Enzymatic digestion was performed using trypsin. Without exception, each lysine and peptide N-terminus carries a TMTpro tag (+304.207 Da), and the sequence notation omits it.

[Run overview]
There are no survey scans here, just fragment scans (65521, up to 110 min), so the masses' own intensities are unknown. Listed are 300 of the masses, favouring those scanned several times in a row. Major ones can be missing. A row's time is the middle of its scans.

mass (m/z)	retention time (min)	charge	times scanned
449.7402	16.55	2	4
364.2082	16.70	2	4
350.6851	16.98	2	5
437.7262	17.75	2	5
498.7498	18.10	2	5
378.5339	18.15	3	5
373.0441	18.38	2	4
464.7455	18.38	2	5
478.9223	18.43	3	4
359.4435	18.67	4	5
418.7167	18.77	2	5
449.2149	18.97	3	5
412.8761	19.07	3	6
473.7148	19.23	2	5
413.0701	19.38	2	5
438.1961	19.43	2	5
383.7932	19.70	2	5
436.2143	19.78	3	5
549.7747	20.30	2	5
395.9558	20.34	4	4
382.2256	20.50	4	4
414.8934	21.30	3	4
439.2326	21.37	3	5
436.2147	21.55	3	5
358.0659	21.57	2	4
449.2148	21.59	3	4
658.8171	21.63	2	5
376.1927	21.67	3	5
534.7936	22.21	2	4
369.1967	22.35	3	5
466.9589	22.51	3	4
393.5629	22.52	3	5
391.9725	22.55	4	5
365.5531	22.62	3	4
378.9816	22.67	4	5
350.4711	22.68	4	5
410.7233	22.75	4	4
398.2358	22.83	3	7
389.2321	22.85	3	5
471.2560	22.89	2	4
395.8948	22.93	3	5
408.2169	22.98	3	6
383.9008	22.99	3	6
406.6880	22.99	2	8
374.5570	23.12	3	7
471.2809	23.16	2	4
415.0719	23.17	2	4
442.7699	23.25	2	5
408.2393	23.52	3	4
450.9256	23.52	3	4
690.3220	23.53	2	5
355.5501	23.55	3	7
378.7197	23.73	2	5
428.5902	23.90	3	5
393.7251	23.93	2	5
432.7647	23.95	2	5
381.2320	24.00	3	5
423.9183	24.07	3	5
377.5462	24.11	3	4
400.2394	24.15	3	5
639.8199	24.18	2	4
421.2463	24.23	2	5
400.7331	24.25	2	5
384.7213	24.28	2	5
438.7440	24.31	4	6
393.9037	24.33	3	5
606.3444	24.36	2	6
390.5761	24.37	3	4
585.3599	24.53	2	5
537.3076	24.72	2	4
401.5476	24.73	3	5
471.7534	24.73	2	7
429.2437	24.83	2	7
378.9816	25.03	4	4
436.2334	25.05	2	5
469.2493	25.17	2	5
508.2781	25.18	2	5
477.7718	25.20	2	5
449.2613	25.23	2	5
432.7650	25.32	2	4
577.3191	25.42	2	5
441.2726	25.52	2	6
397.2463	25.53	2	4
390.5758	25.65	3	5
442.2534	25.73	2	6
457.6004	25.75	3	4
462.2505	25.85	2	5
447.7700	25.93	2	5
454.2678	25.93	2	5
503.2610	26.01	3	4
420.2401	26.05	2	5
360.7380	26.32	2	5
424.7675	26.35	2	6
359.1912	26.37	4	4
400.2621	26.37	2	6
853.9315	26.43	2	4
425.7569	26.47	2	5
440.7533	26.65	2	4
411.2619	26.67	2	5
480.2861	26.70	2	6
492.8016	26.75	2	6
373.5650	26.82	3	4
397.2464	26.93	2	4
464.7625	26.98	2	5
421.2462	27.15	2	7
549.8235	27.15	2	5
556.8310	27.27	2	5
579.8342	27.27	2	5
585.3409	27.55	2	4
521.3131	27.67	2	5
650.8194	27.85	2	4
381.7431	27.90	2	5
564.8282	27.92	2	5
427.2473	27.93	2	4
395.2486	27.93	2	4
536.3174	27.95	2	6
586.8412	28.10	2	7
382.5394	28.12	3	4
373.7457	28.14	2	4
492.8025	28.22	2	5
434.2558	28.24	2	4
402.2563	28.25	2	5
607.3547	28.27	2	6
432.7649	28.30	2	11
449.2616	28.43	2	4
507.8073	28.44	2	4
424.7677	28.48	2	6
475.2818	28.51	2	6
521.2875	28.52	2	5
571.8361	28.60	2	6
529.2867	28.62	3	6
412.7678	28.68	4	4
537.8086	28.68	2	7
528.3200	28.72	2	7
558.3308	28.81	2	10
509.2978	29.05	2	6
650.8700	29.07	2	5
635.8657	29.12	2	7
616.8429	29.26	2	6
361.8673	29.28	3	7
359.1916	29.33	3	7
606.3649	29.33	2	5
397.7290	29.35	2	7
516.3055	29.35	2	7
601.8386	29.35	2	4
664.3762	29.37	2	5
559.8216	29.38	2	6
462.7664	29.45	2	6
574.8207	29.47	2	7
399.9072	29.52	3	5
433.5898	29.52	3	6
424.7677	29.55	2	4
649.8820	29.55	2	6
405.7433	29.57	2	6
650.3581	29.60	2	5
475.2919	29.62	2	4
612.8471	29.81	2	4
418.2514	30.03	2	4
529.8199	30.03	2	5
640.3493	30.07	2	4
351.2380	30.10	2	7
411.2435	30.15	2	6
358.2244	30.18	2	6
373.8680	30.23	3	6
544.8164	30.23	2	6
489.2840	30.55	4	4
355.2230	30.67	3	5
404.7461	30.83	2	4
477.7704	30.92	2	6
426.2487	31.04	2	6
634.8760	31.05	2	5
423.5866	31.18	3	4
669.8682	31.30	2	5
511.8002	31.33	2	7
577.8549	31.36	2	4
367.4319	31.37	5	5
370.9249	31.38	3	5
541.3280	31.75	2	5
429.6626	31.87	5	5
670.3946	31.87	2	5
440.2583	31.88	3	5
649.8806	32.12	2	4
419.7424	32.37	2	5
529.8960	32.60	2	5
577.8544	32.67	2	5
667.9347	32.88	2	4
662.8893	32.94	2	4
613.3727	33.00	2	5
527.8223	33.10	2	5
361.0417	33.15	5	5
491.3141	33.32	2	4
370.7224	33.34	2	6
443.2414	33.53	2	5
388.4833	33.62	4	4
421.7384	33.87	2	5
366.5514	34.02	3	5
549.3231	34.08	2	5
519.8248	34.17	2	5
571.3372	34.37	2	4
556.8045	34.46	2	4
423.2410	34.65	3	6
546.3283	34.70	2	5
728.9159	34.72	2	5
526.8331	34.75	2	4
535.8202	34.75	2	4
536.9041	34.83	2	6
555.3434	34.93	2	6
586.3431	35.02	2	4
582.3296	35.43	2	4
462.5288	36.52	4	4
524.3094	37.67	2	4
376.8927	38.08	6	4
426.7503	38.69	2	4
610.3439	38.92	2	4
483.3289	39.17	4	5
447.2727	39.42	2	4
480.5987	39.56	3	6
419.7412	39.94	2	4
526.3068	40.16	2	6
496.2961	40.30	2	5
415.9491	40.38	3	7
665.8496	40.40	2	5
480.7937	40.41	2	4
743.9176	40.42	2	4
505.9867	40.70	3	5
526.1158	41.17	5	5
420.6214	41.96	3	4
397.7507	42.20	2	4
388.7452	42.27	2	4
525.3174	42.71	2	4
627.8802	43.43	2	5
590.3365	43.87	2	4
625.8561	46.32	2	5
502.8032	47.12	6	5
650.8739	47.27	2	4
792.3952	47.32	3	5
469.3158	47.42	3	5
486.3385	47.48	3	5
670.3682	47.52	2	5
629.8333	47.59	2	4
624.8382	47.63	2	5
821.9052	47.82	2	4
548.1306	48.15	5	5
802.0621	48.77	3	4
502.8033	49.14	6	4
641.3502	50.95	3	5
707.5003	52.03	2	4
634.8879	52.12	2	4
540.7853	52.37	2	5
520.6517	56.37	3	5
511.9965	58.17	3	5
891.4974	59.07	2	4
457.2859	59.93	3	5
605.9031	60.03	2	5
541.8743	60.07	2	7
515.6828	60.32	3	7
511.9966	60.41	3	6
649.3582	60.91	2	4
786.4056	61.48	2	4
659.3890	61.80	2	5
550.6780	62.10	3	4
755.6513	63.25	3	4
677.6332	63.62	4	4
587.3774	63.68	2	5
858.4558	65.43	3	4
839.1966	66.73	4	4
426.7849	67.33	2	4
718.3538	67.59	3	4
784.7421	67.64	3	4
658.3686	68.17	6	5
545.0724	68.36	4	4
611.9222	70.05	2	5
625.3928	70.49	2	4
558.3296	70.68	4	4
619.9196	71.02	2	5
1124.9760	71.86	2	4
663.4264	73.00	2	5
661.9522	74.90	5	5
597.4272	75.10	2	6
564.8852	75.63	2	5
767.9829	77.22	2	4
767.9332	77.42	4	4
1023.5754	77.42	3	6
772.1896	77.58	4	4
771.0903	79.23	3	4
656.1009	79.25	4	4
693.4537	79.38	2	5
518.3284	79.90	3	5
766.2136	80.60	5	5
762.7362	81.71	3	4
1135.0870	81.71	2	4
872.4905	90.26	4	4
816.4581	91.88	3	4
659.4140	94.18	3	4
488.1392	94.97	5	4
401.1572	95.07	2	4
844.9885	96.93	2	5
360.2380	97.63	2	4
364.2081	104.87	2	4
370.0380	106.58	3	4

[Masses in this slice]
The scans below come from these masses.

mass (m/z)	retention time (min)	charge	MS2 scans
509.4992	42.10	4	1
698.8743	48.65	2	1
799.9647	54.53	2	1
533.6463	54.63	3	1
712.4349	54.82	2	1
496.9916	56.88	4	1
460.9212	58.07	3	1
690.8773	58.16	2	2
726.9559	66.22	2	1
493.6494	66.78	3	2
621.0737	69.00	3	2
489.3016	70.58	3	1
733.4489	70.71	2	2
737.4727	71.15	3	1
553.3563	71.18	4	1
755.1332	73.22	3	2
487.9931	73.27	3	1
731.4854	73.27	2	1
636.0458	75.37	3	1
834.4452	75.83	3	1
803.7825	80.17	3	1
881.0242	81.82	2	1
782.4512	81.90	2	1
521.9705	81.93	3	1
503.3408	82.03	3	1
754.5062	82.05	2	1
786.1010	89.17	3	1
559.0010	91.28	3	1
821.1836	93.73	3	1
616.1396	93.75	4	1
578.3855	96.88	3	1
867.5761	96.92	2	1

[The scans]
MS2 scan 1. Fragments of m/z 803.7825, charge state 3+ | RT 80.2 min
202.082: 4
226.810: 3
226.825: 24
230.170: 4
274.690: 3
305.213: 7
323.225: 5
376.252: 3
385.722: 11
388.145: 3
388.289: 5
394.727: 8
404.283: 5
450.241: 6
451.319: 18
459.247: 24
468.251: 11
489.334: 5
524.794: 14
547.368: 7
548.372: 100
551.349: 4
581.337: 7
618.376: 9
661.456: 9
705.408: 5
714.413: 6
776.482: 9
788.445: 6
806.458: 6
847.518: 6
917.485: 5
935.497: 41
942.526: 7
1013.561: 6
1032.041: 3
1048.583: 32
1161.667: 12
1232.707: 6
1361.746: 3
Assignments: 451.32 [y1], 548.37 [y2], 274.69 [y2^2], 661.46 [y3], 776.48 [y4], 847.52 [y5], 376.25 [b1], 489.33 [b2], 618.38 [b3], 705.41 [b4], 806.46 [b5], 935.50 [b6], 1048.58 [b7], 1161.67 [b8], 1232.71 [b9], 1361.75 [b10], 788.45 [b5-H2O], 917.49 [b6-H2O], 202.08 [internal NS], 388.15 [internal NSAD], 305.21 [whole tag]
Potential peptides:
* ALESTELLAENSADLPK: confident, 99%

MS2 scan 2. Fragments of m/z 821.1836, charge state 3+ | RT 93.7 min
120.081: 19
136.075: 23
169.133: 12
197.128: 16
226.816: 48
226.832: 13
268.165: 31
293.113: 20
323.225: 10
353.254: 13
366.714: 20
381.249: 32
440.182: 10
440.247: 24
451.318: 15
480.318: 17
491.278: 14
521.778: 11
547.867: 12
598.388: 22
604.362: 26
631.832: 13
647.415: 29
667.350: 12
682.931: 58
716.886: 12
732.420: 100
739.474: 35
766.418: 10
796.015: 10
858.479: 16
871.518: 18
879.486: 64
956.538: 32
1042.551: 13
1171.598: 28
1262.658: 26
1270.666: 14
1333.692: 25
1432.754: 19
Assignments: 451.32 [y1], 598.39 [y2], 871.52 [y5], 547.87 [b4^2], 647.42 [b6^2], 682.93 [b7^2], 739.47 [b8^2], 796.02 [b9^2], 120.08 [immonium F]
Potential peptides:
* KLIMAQALLSSVFK: confident, 99%

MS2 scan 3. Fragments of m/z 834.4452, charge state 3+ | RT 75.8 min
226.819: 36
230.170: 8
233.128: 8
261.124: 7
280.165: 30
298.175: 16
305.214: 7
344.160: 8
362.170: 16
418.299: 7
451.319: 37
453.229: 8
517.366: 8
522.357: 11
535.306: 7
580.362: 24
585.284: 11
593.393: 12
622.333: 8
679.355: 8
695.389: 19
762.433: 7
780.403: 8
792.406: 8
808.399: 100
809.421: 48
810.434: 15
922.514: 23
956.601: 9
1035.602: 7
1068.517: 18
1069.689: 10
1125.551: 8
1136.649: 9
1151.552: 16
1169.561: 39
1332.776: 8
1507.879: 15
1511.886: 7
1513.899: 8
Assignments: 451.32 [y1], 580.36 [y2], 695.39 [y3], 809.42 [y4], 922.51 [y5], 1035.60 [y6], 1136.65 [y7], 1332.78 [y9], 535.31 [b2], 622.33 [b3], 679.36 [b4], 808.40 [b5], 1068.52 [b7], 1169.56 [b8], 792.41 [y4-NH3], 1151.55 [b8-H2O], 780.40 [a5], 233.13 [internal PY-CO], 261.12 [internal PY], 280.17 [internal TPV-H2O], 298.18 [internal TPV], 344.16 [internal PYT-H2O], 362.17 [internal PYT], 305.21 [whole tag]
Potential peptides:
* TESGEPYTPVTLLNDEK: confident, 99%

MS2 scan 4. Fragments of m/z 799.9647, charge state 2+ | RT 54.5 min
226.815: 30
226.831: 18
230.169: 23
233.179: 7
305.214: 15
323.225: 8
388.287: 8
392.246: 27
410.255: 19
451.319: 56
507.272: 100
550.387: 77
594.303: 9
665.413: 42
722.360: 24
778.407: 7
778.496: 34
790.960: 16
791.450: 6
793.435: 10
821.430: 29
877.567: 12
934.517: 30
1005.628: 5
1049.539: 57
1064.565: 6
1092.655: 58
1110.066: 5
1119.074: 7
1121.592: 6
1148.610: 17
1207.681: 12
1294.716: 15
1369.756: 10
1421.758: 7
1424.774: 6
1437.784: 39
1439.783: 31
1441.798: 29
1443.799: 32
Assignments: 451.32 [y1], 550.39 [y2], 665.41 [y3], 778.50 [y4], 877.57 [y5], 1005.63 [y6], 1092.66 [y7], 1207.68 [y8], 392.25 [b1], 507.27 [b2], 594.30 [b3], 722.36 [b4], 821.43 [b5], 934.52 [b6], 1049.54 [b7], 1148.61 [b8], 793.44 [a5], 790.96 [p-H2O^2], 791.45 [p-NH3^2], 305.21 [whole tag]
Potential peptides:
* SN(+0.98)SQVIDVK: confident, 99%

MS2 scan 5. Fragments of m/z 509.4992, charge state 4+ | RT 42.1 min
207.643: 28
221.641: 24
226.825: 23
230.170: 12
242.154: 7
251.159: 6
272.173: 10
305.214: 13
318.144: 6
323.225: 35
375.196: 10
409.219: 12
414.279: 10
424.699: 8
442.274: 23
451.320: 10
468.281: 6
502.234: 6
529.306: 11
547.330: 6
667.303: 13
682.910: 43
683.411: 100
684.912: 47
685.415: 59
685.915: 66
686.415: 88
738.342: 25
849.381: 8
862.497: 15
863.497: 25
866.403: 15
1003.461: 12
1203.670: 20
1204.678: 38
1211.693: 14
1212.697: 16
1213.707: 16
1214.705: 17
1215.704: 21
Assignments: 409.22 [y3], 667.30 [y5], 738.34 [y6], 866.40 [y7], 1003.46 [y8], 502.23 [y8^2], 442.27 [b1], 221.64 [b1^2], 529.31 [b2], 849.38 [y7-NH3], 424.70 [y7-H2O^2], 414.28 [a1], 305.21 [whole tag]
Potential peptides:
* HSPGYWHQAEEAYR: confident, 99%

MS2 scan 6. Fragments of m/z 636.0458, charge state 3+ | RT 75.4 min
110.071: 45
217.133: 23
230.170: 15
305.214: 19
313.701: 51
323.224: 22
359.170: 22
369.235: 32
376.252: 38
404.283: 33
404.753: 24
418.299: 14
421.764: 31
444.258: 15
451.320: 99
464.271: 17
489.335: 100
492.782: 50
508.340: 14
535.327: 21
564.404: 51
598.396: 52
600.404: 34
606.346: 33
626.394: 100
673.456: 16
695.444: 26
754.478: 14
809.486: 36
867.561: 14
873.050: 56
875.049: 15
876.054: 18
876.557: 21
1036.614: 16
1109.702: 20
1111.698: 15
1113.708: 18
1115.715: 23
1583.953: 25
Assignments: 451.32 [y1], 564.40 [y2], 695.44 [y3], 809.49 [y4], 1036.61 [y7], 376.25 [b1], 489.34 [b2], 626.39 [b3], 313.70 [b3^2], 464.27 [b6^2], 492.78 [b7^2], 606.35 [b9^2], 598.40 [a3], 359.17 [internal PFGG], 110.07 [immonium H], 305.21 [whole tag]
Potential peptides:
* ALHPFGGINMIK: confident, 99%

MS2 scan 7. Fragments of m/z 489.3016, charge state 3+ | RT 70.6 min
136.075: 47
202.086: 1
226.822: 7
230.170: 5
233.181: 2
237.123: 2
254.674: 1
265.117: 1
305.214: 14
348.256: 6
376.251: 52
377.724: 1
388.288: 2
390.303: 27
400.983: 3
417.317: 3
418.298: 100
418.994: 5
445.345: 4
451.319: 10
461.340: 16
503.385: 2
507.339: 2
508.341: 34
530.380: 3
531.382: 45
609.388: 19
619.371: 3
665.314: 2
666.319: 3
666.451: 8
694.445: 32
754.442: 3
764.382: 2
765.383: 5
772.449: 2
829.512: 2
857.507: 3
Assignments: 451.32 [y1], 508.34 [y2], 254.67 [y2^2], 609.39 [y3], 772.45 [y4], 418.30 [b1], 531.38 [b2], 694.45 [b3], 857.51 [b4], 754.44 [y4-H2O], 377.72 [y4-H2O^2], 390.30 [a1], 503.39 [a2], 666.45 [a3], 829.51 [a4], 237.12 [internal YT-CO], 265.12 [internal YT], 136.08 [immonium Y], 305.21 [whole tag]
Potential peptides:
* ILYYTGK: confident, 99%

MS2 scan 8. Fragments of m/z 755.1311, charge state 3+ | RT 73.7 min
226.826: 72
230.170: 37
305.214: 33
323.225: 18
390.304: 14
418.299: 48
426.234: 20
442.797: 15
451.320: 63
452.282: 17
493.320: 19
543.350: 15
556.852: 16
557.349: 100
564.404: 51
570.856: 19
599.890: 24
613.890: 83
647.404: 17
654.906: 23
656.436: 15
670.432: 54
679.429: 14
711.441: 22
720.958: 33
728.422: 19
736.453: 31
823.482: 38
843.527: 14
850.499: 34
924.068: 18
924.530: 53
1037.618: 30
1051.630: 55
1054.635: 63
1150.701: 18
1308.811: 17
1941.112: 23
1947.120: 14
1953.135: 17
Assignments: 451.32 [y1], 564.40 [y2], 679.43 [y3], 736.45 [y4], 823.48 [y5], 924.53 [y6], 1037.62 [y7], 1150.70 [y8], 452.28 [b1], 442.80 [b2^2], 493.32 [b3^2], 557.35 [b4^2], 613.89 [b5^2], 670.43 [b6^2], 720.96 [b7^2], 850.50 [b10^2], 305.21 [whole tag]
Potential peptides:
* FKTQLLTSGDLK: confident, 99%

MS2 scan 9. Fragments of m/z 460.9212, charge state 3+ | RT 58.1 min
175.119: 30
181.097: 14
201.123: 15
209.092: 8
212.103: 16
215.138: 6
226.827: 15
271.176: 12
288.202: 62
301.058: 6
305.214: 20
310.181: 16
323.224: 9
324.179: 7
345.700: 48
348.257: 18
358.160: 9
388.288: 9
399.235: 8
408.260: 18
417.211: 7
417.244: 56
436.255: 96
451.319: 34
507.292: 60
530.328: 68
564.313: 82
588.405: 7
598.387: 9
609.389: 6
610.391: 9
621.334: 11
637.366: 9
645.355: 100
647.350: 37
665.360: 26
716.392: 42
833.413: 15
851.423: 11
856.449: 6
Assignments: 175.12 [y1], 288.20 [y2], 417.24 [y3], 530.33 [y4], 645.36 [y5], 716.39 [y6], 436.26 [b1], 507.29 [b2], 564.31 [b3], 665.36 [b4], 851.42 [b6], 271.18 [y2-NH3], 399.24 [y3-H2O], 856.45 [y8-H2O], 647.35 [b4-H2O], 833.41 [b6-H2O], 408.26 [a1], 637.37 [a4], 358.16 [internal DIE], 305.21 [whole tag]
Potential peptides:
* MAGTADIEIR: confident, 99%

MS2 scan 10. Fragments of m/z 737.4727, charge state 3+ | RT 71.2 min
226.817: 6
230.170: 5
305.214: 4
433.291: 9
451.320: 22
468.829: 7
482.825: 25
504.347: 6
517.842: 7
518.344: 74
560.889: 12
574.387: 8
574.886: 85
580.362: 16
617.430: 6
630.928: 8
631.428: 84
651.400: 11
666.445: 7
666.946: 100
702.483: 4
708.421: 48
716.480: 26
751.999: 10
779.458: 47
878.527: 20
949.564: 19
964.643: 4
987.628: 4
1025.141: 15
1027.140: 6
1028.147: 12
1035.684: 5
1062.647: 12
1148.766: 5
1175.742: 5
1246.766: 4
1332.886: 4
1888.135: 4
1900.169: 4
Assignments: 451.32 [y1], 580.36 [y2], 651.40 [y3], 708.42 [y4], 779.46 [y5], 878.53 [y6], 949.56 [y7], 1062.65 [y8], 1175.74 [y9], 1246.77 [y10], 433.29 [b2^2], 964.64 [b3], 482.83 [b3^2], 1035.68 [b4], 518.34 [b4^2], 1148.77 [b5], 574.89 [b5^2], 631.43 [b6^2], 1332.89 [b7], 666.95 [b7^2], 716.48 [b8^2], 752.00 [b9^2], 305.21 [whole tag]
Potential peptides:
* KQVAILAVAGAEK: confident, 99%

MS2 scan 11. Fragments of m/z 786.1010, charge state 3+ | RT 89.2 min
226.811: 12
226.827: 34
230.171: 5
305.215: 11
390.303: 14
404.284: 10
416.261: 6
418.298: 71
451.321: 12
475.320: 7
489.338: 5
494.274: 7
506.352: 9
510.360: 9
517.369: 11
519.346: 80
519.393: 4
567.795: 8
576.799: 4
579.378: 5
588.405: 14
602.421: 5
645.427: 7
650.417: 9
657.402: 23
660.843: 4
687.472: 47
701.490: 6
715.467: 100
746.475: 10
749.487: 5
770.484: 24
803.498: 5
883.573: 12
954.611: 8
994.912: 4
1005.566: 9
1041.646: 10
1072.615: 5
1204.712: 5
Assignments: 416.26 [y4], 657.40 [y7], 770.48 [y8], 883.57 [y9], 954.61 [y10], 1041.65 [y11], 1204.71 [y12], 404.28 [b1], 517.37 [b2], 588.41 [b3], 645.43 [b4], 746.48 [b5], 803.50 [b6], 1005.57 [b8], 305.22 [whole tag]
Potential peptides:
* VIAGTGSDM(+15.99)YSAIIGAIGALR: confident, 99%

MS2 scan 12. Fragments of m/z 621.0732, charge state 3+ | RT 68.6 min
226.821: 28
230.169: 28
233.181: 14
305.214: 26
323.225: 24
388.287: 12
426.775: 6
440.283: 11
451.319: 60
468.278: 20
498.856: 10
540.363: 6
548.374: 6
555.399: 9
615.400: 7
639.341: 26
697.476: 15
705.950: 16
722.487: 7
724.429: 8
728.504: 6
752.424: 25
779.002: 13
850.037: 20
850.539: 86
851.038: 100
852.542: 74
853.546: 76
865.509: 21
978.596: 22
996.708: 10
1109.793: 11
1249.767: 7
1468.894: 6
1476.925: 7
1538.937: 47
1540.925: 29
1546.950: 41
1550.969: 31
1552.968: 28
Assignments: 451.32 [y1], 996.71 [y3], 498.86 [y3^2], 1109.79 [y4], 555.40 [y4^2], 697.48 [y7^2], 468.28 [b1], 639.34 [b3], 752.42 [b4], 865.51 [b5], 978.60 [b6], 705.95 [b7^2], 440.28 [a1], 724.43 [a4], 615.40 [p-NH3^3], 305.21 [whole tag]
Potential peptides:
* YGNILLKK: confident, 99%

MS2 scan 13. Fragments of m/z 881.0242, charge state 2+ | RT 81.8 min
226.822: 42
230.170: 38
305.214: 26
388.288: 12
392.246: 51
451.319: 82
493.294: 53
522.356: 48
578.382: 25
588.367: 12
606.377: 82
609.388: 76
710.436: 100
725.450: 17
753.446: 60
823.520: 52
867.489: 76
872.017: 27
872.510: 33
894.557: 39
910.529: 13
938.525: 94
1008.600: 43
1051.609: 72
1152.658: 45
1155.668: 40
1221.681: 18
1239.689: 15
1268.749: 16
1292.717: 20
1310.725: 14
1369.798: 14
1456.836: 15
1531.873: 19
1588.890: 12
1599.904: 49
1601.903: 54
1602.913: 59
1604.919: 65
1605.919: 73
Assignments: 451.32 [y1], 522.36 [y2], 609.39 [y3], 710.44 [y4], 823.52 [y5], 894.56 [y6], 1008.60 [y7], 1155.67 [y8], 1268.75 [y9], 1369.80 [y10], 392.25 [b1], 493.29 [b2], 606.38 [b3], 753.45 [b4], 867.49 [b5], 938.53 [b6], 1051.61 [b7], 1152.66 [b8], 1239.69 [b9], 1310.73 [b10], 588.37 [b3-H2O], 1221.68 [b9-H2O], 1292.72 [b10-H2O], 578.38 [a3], 725.45 [a4], 910.53 [a6], 872.02 [p-H2O^2], 872.51 [p-NH3^2], 305.21 [whole tag]
Potential peptides:
* STLFNALTSAK: confident, 99%

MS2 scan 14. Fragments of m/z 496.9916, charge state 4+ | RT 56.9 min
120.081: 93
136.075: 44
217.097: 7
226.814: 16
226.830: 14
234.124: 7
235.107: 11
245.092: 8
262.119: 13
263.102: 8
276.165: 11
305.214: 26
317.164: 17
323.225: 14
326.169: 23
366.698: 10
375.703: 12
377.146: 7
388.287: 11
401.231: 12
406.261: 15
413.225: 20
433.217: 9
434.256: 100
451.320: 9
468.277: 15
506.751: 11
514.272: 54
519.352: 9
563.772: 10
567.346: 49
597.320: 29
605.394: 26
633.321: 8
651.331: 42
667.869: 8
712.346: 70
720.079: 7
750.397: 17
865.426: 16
Assignments: 276.17 [y2], 413.23 [y3], 514.27 [y4], 651.33 [y5], 326.17 [y5^2], 750.40 [y6], 375.70 [y6^2], 865.43 [y7], 433.22 [y7^2], 506.75 [y8^2], 563.77 [y9^2], 434.26 [b1], 597.32 [b2], 712.35 [b3], 633.32 [y5-H2O], 317.16 [y5-H2O^2], 366.70 [y6-H2O^2], 406.26 [a1], 234.12 [internal FN-CO], 235.11 [internal DF-CO], 262.12 [internal FN], 263.10 [internal DF], 377.15 [internal DFN], 120.08 [immonium F], 136.08 [immonium Y], 305.21 [whole tag]
Potential peptides:
* EYDFNFDVHTHTR: confident, 99%

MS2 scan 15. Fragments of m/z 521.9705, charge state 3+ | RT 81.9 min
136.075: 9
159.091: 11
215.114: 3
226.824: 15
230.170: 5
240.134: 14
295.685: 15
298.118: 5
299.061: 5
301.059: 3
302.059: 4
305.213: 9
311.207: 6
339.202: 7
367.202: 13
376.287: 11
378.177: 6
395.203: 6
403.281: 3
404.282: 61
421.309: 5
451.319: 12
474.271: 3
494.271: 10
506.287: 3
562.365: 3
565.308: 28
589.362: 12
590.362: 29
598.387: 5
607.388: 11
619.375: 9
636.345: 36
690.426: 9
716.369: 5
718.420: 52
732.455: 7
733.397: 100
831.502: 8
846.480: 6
Assignments: 395.20 [y3], 494.27 [y4], 565.31 [y5], 636.35 [y6], 733.40 [y7], 367.20 [y7^2], 846.48 [y8], 404.28 [b1], 590.36 [b2], 718.42 [b3], 831.50 [b4], 215.11 [y2-NH3], 378.18 [y3-NH3], 716.37 [y7-NH3], 376.29 [a1], 562.37 [a2], 690.43 [a3], 240.13 [internal PAA], 339.20 [internal QLP], 136.08 [immonium Y], 159.09 [immonium W], 305.21 [whole tag]
Potential peptides:
* VWQLPAAVYGR: confident, 99%

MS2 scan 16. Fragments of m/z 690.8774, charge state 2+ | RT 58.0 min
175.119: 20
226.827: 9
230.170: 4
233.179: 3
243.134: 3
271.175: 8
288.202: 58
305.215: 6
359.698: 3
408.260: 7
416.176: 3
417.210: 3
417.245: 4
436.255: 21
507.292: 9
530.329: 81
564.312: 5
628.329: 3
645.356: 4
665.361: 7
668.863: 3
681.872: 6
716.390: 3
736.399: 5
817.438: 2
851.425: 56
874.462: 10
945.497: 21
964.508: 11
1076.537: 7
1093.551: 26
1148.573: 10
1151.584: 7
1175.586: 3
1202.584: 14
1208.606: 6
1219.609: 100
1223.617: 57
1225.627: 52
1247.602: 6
Same neutral mass as scan 9, at another charge and at about the same time. The peaks in common include scan 9's b4, b6, y1, y2, y3, y4, y5 and y6.
Assignments: 175.12 [y1], 288.20 [y2], 417.25 [y3], 530.33 [y4], 645.36 [y5], 716.39 [y6], 817.44 [y7], 874.46 [y8], 945.50 [y9], 436.26 [b1], 507.29 [b2], 564.31 [b3], 665.36 [b4], 736.40 [b5], 851.43 [b6], 964.51 [b7], 1093.55 [b8], 271.18 [y2-NH3], 628.33 [y5-NH3], 408.26 [a1], 681.87 [p-H2O^2], 243.13 [internal IE], 305.22 [whole tag]
Potential peptides:
* MAGTADIEIR: confident, 99%

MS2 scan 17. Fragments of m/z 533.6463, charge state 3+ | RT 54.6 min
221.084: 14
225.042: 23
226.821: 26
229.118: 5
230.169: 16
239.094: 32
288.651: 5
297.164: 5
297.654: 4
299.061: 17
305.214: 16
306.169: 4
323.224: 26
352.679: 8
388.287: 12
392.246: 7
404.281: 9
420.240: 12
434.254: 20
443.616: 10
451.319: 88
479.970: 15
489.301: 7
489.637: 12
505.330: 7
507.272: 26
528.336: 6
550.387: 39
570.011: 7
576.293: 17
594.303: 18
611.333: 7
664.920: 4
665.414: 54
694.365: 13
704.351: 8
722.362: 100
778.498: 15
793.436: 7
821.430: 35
The same neutral mass as scan 4, at another charge and at about the same time. The peaks in common include that scan's b2, b3, b4, b5, y1, y2, y3 and y4.
Assignments: 451.32 [y1], 550.39 [y2], 665.41 [y3], 778.50 [y4], 392.25 [b1], 507.27 [b2], 594.30 [b3], 722.36 [b4], 821.43 [b5], 576.29 [b3-H2O], 704.35 [b4-H2O], 694.37 [a4], 793.44 [a5], 229.12 [internal ID], 305.21 [whole tag]
Potential peptides:
* SN(+0.98)SQVIDVK: confident, 99%

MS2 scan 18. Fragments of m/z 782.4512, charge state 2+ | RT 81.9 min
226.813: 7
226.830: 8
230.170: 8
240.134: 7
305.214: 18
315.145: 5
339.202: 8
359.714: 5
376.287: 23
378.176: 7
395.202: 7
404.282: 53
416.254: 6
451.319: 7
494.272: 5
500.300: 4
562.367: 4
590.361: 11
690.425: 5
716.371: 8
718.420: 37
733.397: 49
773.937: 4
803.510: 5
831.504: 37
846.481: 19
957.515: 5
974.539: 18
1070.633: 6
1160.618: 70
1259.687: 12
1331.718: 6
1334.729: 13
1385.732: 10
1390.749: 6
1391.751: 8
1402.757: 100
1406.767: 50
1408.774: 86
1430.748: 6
Same neutral mass as scan 15, at another charge and at about the same time. Recurring here: scan 15's b1, b2, b3, b4, y3, y4, y7 and y8.
Assignments: 395.20 [y3], 494.27 [y4], 733.40 [y7], 846.48 [y8], 974.54 [y9], 1160.62 [y10], 404.28 [b1], 590.36 [b2], 718.42 [b3], 831.50 [b4], 1070.63 [b7], 378.18 [y3-NH3], 716.37 [y7-NH3], 957.52 [y9-NH3], 376.29 [a1], 562.37 [a2], 690.43 [a3], 803.51 [a4], 773.94 [p-NH3^2], 240.13 [internal PAA], 315.15 [internal WQ], 339.20 [internal QLP], 305.21 [whole tag]
Potential peptides:
* VWQLPAAVYGR: confident, 99%

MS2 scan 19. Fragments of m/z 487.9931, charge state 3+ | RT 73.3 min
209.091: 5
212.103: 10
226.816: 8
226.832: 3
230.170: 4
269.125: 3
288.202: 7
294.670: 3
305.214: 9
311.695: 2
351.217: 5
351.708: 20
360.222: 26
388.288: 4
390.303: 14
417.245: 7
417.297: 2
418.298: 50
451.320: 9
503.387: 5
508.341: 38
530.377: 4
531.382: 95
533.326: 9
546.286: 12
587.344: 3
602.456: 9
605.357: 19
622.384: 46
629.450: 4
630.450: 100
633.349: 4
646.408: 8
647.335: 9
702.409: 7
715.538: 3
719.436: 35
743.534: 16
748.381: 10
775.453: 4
Assignments: 451.32 [y1], 508.34 [y2], 622.38 [y3], 311.70 [y3^2], 719.44 [y4], 360.22 [y4^2], 418.30 [b1], 531.38 [b2], 630.45 [b3], 743.53 [b4], 605.36 [y3-NH3], 702.41 [y4-NH3], 351.71 [y4-NH3^2], 390.30 [a1], 503.39 [a2], 602.46 [a3], 715.54 [a4], 212.10 [internal PN], 269.13 [internal PNG], 305.21 [whole tag]
Potential peptides:
* IIVIPNGK: confident, 99%

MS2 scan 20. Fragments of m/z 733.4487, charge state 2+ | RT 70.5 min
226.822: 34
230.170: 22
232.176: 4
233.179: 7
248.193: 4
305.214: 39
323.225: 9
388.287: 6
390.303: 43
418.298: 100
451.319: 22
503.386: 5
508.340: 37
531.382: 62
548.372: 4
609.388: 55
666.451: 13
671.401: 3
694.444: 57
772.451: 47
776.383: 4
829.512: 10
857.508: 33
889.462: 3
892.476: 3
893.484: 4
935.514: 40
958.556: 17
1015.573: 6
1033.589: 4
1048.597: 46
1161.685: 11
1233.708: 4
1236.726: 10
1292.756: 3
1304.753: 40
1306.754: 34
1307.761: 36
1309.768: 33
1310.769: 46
The same neutral mass as scan 7, in a different charge state and at about the same time. Shared peaks include scan 7's b1, b2, b3, b4, y1, y2, y3 and y4.
Assignments: 451.32 [y1], 508.34 [y2], 609.39 [y3], 772.45 [y4], 935.51 [y5], 1048.60 [y6], 418.30 [b1], 531.38 [b2], 694.44 [b3], 857.51 [b4], 958.56 [b5], 1015.57 [b6], 390.30 [a1], 503.39 [a2], 666.45 [a3], 829.51 [a4], 305.21 [whole tag]
Potential peptides:
* ILYYTGK: confident, 99%

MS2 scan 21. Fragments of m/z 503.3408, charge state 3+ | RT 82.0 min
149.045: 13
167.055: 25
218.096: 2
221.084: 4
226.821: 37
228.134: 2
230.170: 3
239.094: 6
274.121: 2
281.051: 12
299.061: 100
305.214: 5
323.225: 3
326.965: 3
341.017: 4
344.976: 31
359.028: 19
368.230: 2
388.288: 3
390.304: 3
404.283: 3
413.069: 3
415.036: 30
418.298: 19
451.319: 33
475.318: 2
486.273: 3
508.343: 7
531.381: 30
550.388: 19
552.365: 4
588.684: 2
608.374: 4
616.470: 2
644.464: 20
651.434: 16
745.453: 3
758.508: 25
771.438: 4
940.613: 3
Assignments: 451.32 [y1], 550.39 [y2], 651.43 [y3], 418.30 [b1], 531.38 [b2], 644.46 [b3], 758.51 [b4], 940.61 [b6-H2O], 390.30 [a1], 616.47 [a3], 305.21 [whole tag]
Potential peptides:
* ILLNVTVK: confident, 99%

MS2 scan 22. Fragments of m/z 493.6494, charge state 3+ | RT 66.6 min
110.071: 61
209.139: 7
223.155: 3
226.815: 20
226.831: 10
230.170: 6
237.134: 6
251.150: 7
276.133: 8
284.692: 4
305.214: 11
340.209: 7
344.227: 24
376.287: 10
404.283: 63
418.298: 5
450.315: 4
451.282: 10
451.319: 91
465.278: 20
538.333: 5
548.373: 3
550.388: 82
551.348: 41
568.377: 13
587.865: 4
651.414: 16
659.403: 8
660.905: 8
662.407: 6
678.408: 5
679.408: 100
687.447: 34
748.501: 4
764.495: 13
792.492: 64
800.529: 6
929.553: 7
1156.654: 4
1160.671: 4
Assignments: 451.32 [y1], 550.39 [y2], 687.45 [y3], 344.23 [y3^2], 800.53 [y4], 538.33 [y6^2], 404.28 [b1], 551.35 [b2], 679.41 [b3], 792.49 [b4], 929.55 [b5], 465.28 [b5^2], 376.29 [a1], 651.41 [a3], 764.50 [a4], 209.14 [internal HV-CO], 223.16 [internal LH-CO], 237.13 [internal HV], 251.15 [internal LH], 276.13 [internal FQ], 110.07 [immonium H], 305.21 [whole tag]
Potential peptides:
* VFQLHVK: confident, 99%

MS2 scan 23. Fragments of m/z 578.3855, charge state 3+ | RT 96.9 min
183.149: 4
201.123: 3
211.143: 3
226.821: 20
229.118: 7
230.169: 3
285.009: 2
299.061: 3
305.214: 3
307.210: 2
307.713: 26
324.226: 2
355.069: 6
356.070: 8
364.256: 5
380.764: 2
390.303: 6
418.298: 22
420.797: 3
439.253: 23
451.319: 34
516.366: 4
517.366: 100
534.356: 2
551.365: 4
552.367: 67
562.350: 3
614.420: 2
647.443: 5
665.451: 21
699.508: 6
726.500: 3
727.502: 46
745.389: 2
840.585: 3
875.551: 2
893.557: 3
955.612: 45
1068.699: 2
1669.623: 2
Assignments: 451.32 [y1], 552.37 [y2], 665.45 [y3], 893.56 [y5], 418.30 [b1], 517.37 [b2], 614.42 [b3], 727.50 [b4], 840.59 [b5], 955.61 [b6], 1068.70 [b7], 534.36 [y2-H2O], 647.44 [y3-H2O], 324.23 [y3-H2O^2], 380.76 [y4-H2O^2], 875.55 [y5-H2O], 551.37 [y7-H2O^2], 390.30 [a1], 699.51 [a4], 183.15 [internal PI-CO], 201.12 [internal LD-CO], 211.14 [internal PI], 229.12 [internal LD], 439.25 [internal PILD], 305.21 [whole tag]
Potential peptides:
* IVPILDLLTK: confident, 99%

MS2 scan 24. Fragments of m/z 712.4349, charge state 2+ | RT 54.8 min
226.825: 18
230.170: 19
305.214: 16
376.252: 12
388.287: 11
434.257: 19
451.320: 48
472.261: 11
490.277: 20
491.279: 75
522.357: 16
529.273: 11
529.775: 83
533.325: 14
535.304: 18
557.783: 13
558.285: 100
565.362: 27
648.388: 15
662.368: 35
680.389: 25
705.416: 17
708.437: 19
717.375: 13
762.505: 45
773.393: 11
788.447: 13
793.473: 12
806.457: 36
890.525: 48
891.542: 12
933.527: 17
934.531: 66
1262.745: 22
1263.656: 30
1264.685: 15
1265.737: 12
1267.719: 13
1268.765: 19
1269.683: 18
Assignments: 451.32 [y1], 762.51 [y4], 891.54 [y5], 434.26 [b1], 533.33 [b2], 662.37 [b3], 305.21 [whole tag]
Potential peptides:
* EVEPTLK: fairly confident, 90%
Likely co-fragmented peptide: TEIGTHDGMPLDNK (3+, m/z 712.71): 535.30 [b2], 565.36 [y2], 648.39 [b3], 680.39 [y3], 793.47 [y4], 806.46 [b5], 890.53 [y5]

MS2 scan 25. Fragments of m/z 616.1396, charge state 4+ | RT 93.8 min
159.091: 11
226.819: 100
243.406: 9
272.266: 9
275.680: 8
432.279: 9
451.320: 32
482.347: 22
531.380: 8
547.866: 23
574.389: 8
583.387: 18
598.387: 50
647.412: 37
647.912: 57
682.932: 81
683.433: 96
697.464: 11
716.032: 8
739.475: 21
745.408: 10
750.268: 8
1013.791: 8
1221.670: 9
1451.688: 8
Same neutral mass as scan 2, in a different charge state and at about the same time. The peaks in common include scan 2's b4^2, b6^2, b7^2, b8^2, y1 and y2.
Assignments: 451.32 [y1], 598.39 [y2], 697.46 [y3], 482.35 [b3^2], 547.87 [b4^2], 583.39 [b5^2], 647.41 [b6^2], 682.93 [b7^2], 739.48 [b8^2], 647.91 [b6^2 13C], 683.43 [b7^2 13C]
Potential peptides:
* KLIMAQALLSSVFK: confident, 99%

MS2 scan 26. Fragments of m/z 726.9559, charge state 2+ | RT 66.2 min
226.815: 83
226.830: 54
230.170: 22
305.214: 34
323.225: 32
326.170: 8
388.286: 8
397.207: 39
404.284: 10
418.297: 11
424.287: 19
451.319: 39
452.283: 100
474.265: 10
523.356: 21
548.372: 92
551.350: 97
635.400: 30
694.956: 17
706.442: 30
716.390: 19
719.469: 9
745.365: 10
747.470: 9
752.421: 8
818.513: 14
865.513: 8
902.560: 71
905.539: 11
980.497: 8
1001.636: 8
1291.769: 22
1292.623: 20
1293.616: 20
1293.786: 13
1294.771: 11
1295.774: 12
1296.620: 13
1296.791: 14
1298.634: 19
Assignments: 451.32 [y1], 548.37 [y2], 635.40 [y3], 706.44 [y4], 902.56 [y6], 1001.64 [y7], 452.28 [b1], 551.35 [b2], 747.47 [b4], 818.51 [b5], 905.54 [b6], 424.29 [a1], 523.36 [a2], 305.21 [whole tag]
Potential peptides:
* FVPVASPK: confident, 99%

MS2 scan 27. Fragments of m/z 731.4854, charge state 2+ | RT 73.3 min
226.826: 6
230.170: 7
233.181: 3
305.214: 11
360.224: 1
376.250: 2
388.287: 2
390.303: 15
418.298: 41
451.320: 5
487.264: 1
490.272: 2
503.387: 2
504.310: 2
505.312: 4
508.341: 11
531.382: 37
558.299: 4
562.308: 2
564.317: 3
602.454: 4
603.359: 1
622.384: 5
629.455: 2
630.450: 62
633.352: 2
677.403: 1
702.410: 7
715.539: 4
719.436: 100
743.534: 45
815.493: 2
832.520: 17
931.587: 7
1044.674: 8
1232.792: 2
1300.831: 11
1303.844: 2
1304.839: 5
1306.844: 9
The same neutral mass as scan 19, at another charge and at about the same time. The peaks in common include that scan's b2, b3, b4, y1, y2, y3, y4 and y4^2.
Assignments: 451.32 [y1], 508.34 [y2], 622.38 [y3], 719.44 [y4], 360.22 [y4^2], 832.52 [y5], 931.59 [y6], 1044.67 [y7], 418.30 [b1], 531.38 [b2], 630.45 [b3], 743.53 [b4], 702.41 [y4-NH3], 815.49 [y5-NH3], 390.30 [a1], 503.39 [a2], 602.45 [a3], 715.54 [a4], 305.21 [whole tag]
Potential peptides:
* IIVIPNGK: confident, 99%

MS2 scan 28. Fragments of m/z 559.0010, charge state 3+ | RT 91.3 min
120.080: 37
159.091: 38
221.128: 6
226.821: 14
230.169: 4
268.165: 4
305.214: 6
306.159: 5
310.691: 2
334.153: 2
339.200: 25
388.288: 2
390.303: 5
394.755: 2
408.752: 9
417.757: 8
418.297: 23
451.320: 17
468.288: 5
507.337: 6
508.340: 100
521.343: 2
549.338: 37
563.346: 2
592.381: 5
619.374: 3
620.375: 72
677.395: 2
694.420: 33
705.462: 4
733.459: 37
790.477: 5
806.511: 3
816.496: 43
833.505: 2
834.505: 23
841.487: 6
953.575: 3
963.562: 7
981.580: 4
Assignments: 451.32 [y1], 508.34 [y2], 694.42 [y3], 841.49 [y4], 418.30 [b1], 549.34 [b2], 620.38 [b3], 733.46 [b4], 834.51 [b5], 981.58 [b6], 677.40 [y3-NH3], 339.20 [y3-NH3^2], 816.50 [b5-H2O], 963.56 [b6-H2O], 390.30 [a1], 521.34 [a2], 592.38 [a3], 705.46 [a4], 806.51 [a5], 953.58 [a6], 306.16 [internal FW-CO], 334.15 [internal FW], 120.08 [immonium F], 159.09 [immonium W], 305.21 [whole tag]
Potential peptides:
* LMALTFWGK: confident, 99%

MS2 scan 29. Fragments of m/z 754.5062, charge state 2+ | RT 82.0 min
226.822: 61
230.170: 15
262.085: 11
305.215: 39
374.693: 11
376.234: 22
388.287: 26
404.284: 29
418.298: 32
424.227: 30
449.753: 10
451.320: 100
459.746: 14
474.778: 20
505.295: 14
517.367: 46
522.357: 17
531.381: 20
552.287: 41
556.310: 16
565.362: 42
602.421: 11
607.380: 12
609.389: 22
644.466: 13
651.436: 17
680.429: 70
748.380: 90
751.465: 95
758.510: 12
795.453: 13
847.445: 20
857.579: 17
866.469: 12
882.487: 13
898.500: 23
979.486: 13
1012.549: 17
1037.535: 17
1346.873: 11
The same neutral mass as scan 21, at another charge and at about the same time. Shared peaks include scan 21's b1, b2, b3, b4, y1 and y3.
Assignments: 451.32 [y1], 651.44 [y3], 418.30 [b1], 531.38 [b2], 644.47 [b3], 758.51 [b4], 857.58 [b5], 305.22 [whole tag]
Potential peptides:
* ILLNVTVK: confident, 99%

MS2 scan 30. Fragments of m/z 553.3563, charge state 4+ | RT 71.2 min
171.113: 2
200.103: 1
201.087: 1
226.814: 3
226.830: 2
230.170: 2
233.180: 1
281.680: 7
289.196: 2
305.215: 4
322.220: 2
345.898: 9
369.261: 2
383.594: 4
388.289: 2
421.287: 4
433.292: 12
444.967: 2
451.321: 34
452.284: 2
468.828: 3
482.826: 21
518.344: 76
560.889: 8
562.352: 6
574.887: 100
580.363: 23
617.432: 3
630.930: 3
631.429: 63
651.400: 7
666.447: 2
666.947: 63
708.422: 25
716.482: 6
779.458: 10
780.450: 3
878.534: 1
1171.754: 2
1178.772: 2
The same neutral mass as scan 10, in a different charge state and at about the same time. Recurring here: scan 10's b7^2, b8^2, y1, y2, y3, y4, y5 and y6.
Assignments: 451.32 [y1], 580.36 [y2], 651.40 [y3], 708.42 [y4], 779.46 [y5], 878.53 [y6], 369.26 [b1^2], 433.29 [b2^2], 482.83 [b3^2], 518.34 [b4^2], 574.89 [b5^2], 631.43 [b6^2], 666.95 [b7^2], 716.48 [b8^2], 562.35 [y2-H2O], 281.68 [y2-H2O^2], 171.11 [internal VA], 200.10 [internal AGA], 201.09 [internal AE], 305.22 [whole tag]
Potential peptides:
* KQVAILAVAGAEK: confident, 99%

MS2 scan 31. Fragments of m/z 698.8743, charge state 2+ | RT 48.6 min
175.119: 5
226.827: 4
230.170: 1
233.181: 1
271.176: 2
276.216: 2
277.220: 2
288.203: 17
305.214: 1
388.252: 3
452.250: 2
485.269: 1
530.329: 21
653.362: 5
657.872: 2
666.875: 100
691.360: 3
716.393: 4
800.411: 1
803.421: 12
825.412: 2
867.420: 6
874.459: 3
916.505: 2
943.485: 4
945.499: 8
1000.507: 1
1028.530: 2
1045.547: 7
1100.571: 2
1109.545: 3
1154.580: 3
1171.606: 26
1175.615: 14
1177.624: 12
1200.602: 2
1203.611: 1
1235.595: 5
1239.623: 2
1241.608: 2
Relative to scan 9, this peptide measures about 15.99 Da heavier. The peaks in common include scan 9's y1, y2, y4 and y6. Shifted by that mass: that scan's b1 to 452.25, b6 to 867.42.
Assignments: 175.12 [y1], 288.20 [y2], 530.33 [y4], 716.39 [y6], 874.46 [y8], 945.50 [y9], 452.25 [b1], 867.42 [b6], 1109.55 [b8], 271.18 [y2-NH3], 800.41 [y7-NH3], 803.42 [b6-CH4SO], 916.51 [b7-CH4SO], 1045.55 [b8-CH4SO], 666.88 [p-CH4SO^2], 305.21 [whole tag]
Potential peptides:
* M(+15.99)AGTADIEIR: confident, 99%

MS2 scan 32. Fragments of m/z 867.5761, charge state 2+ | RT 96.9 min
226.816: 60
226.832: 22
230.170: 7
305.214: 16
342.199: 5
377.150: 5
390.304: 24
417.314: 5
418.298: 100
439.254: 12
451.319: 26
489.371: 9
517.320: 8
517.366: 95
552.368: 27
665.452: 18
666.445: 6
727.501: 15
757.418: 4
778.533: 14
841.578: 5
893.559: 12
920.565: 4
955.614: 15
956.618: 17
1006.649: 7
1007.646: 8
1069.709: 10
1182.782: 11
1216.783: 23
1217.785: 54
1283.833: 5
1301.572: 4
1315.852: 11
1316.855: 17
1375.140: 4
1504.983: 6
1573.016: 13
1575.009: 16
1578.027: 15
Assignments: 451.32 [y1], 552.37 [y2], 665.45 [y3], 778.53 [y4], 893.56 [y5], 1006.65 [y6], 1216.78 [y8], 1315.85 [y9], 418.30 [b1], 517.37 [b2], 727.50 [b4], 955.61 [b6], 390.30 [a1], 489.37 [a2], 342.20 [internal ILD], 439.25 [internal PILD], 305.21 [whole tag], 956.62 [b6 13C], 1007.65 [y6 13C], 1217.79 [y8 13C], 1316.86 [y9 13C]
Potential peptides:
* IVPILDLLTK via the M+1 peak: confident, 99%

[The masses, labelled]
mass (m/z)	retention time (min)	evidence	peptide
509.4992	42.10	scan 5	HSPGYWHQAEEAYR
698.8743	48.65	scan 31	M(+15.99)AGTADIEIR
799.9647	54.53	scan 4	SN(+0.98)SQVIDVK
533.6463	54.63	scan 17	SN(+0.98)SQVIDVK
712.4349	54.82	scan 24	EVEPTLK
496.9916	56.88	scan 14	EYDFNFDVHTHTR
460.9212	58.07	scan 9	MAGTADIEIR
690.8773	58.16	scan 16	MAGTADIEIR
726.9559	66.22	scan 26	FVPVASPK
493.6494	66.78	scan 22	VFQLHVK
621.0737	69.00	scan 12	YGNILLKK
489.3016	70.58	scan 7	ILYYTGK
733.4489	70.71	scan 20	ILYYTGK
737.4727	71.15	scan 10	KQVAILAVAGAEK
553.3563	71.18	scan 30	KQVAILAVAGAEK
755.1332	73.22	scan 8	FKTQLLTSGDLK
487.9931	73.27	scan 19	IIVIPNGK
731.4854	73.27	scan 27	IIVIPNGK
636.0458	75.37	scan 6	ALHPFGGINMIK
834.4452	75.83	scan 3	TESGEPYTPVTLLNDEK
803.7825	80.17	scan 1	ALESTELLAENSADLPK
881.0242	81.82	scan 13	STLFNALTSAK
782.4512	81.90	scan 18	VWQLPAAVYGR
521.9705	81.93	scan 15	VWQLPAAVYGR
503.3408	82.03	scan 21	ILLNVTVK
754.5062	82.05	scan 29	ILLNVTVK
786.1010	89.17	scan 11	VIAGTGSDM(+15.99)YSAIIGAIGALR
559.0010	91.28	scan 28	LMALTFWGK
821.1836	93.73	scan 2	KLIMAQALLSSVFK
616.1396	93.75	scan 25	KLIMAQALLSSVFK
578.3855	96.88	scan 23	IVPILDLLTK
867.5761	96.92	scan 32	IVPILDLLTK via the M+1 peak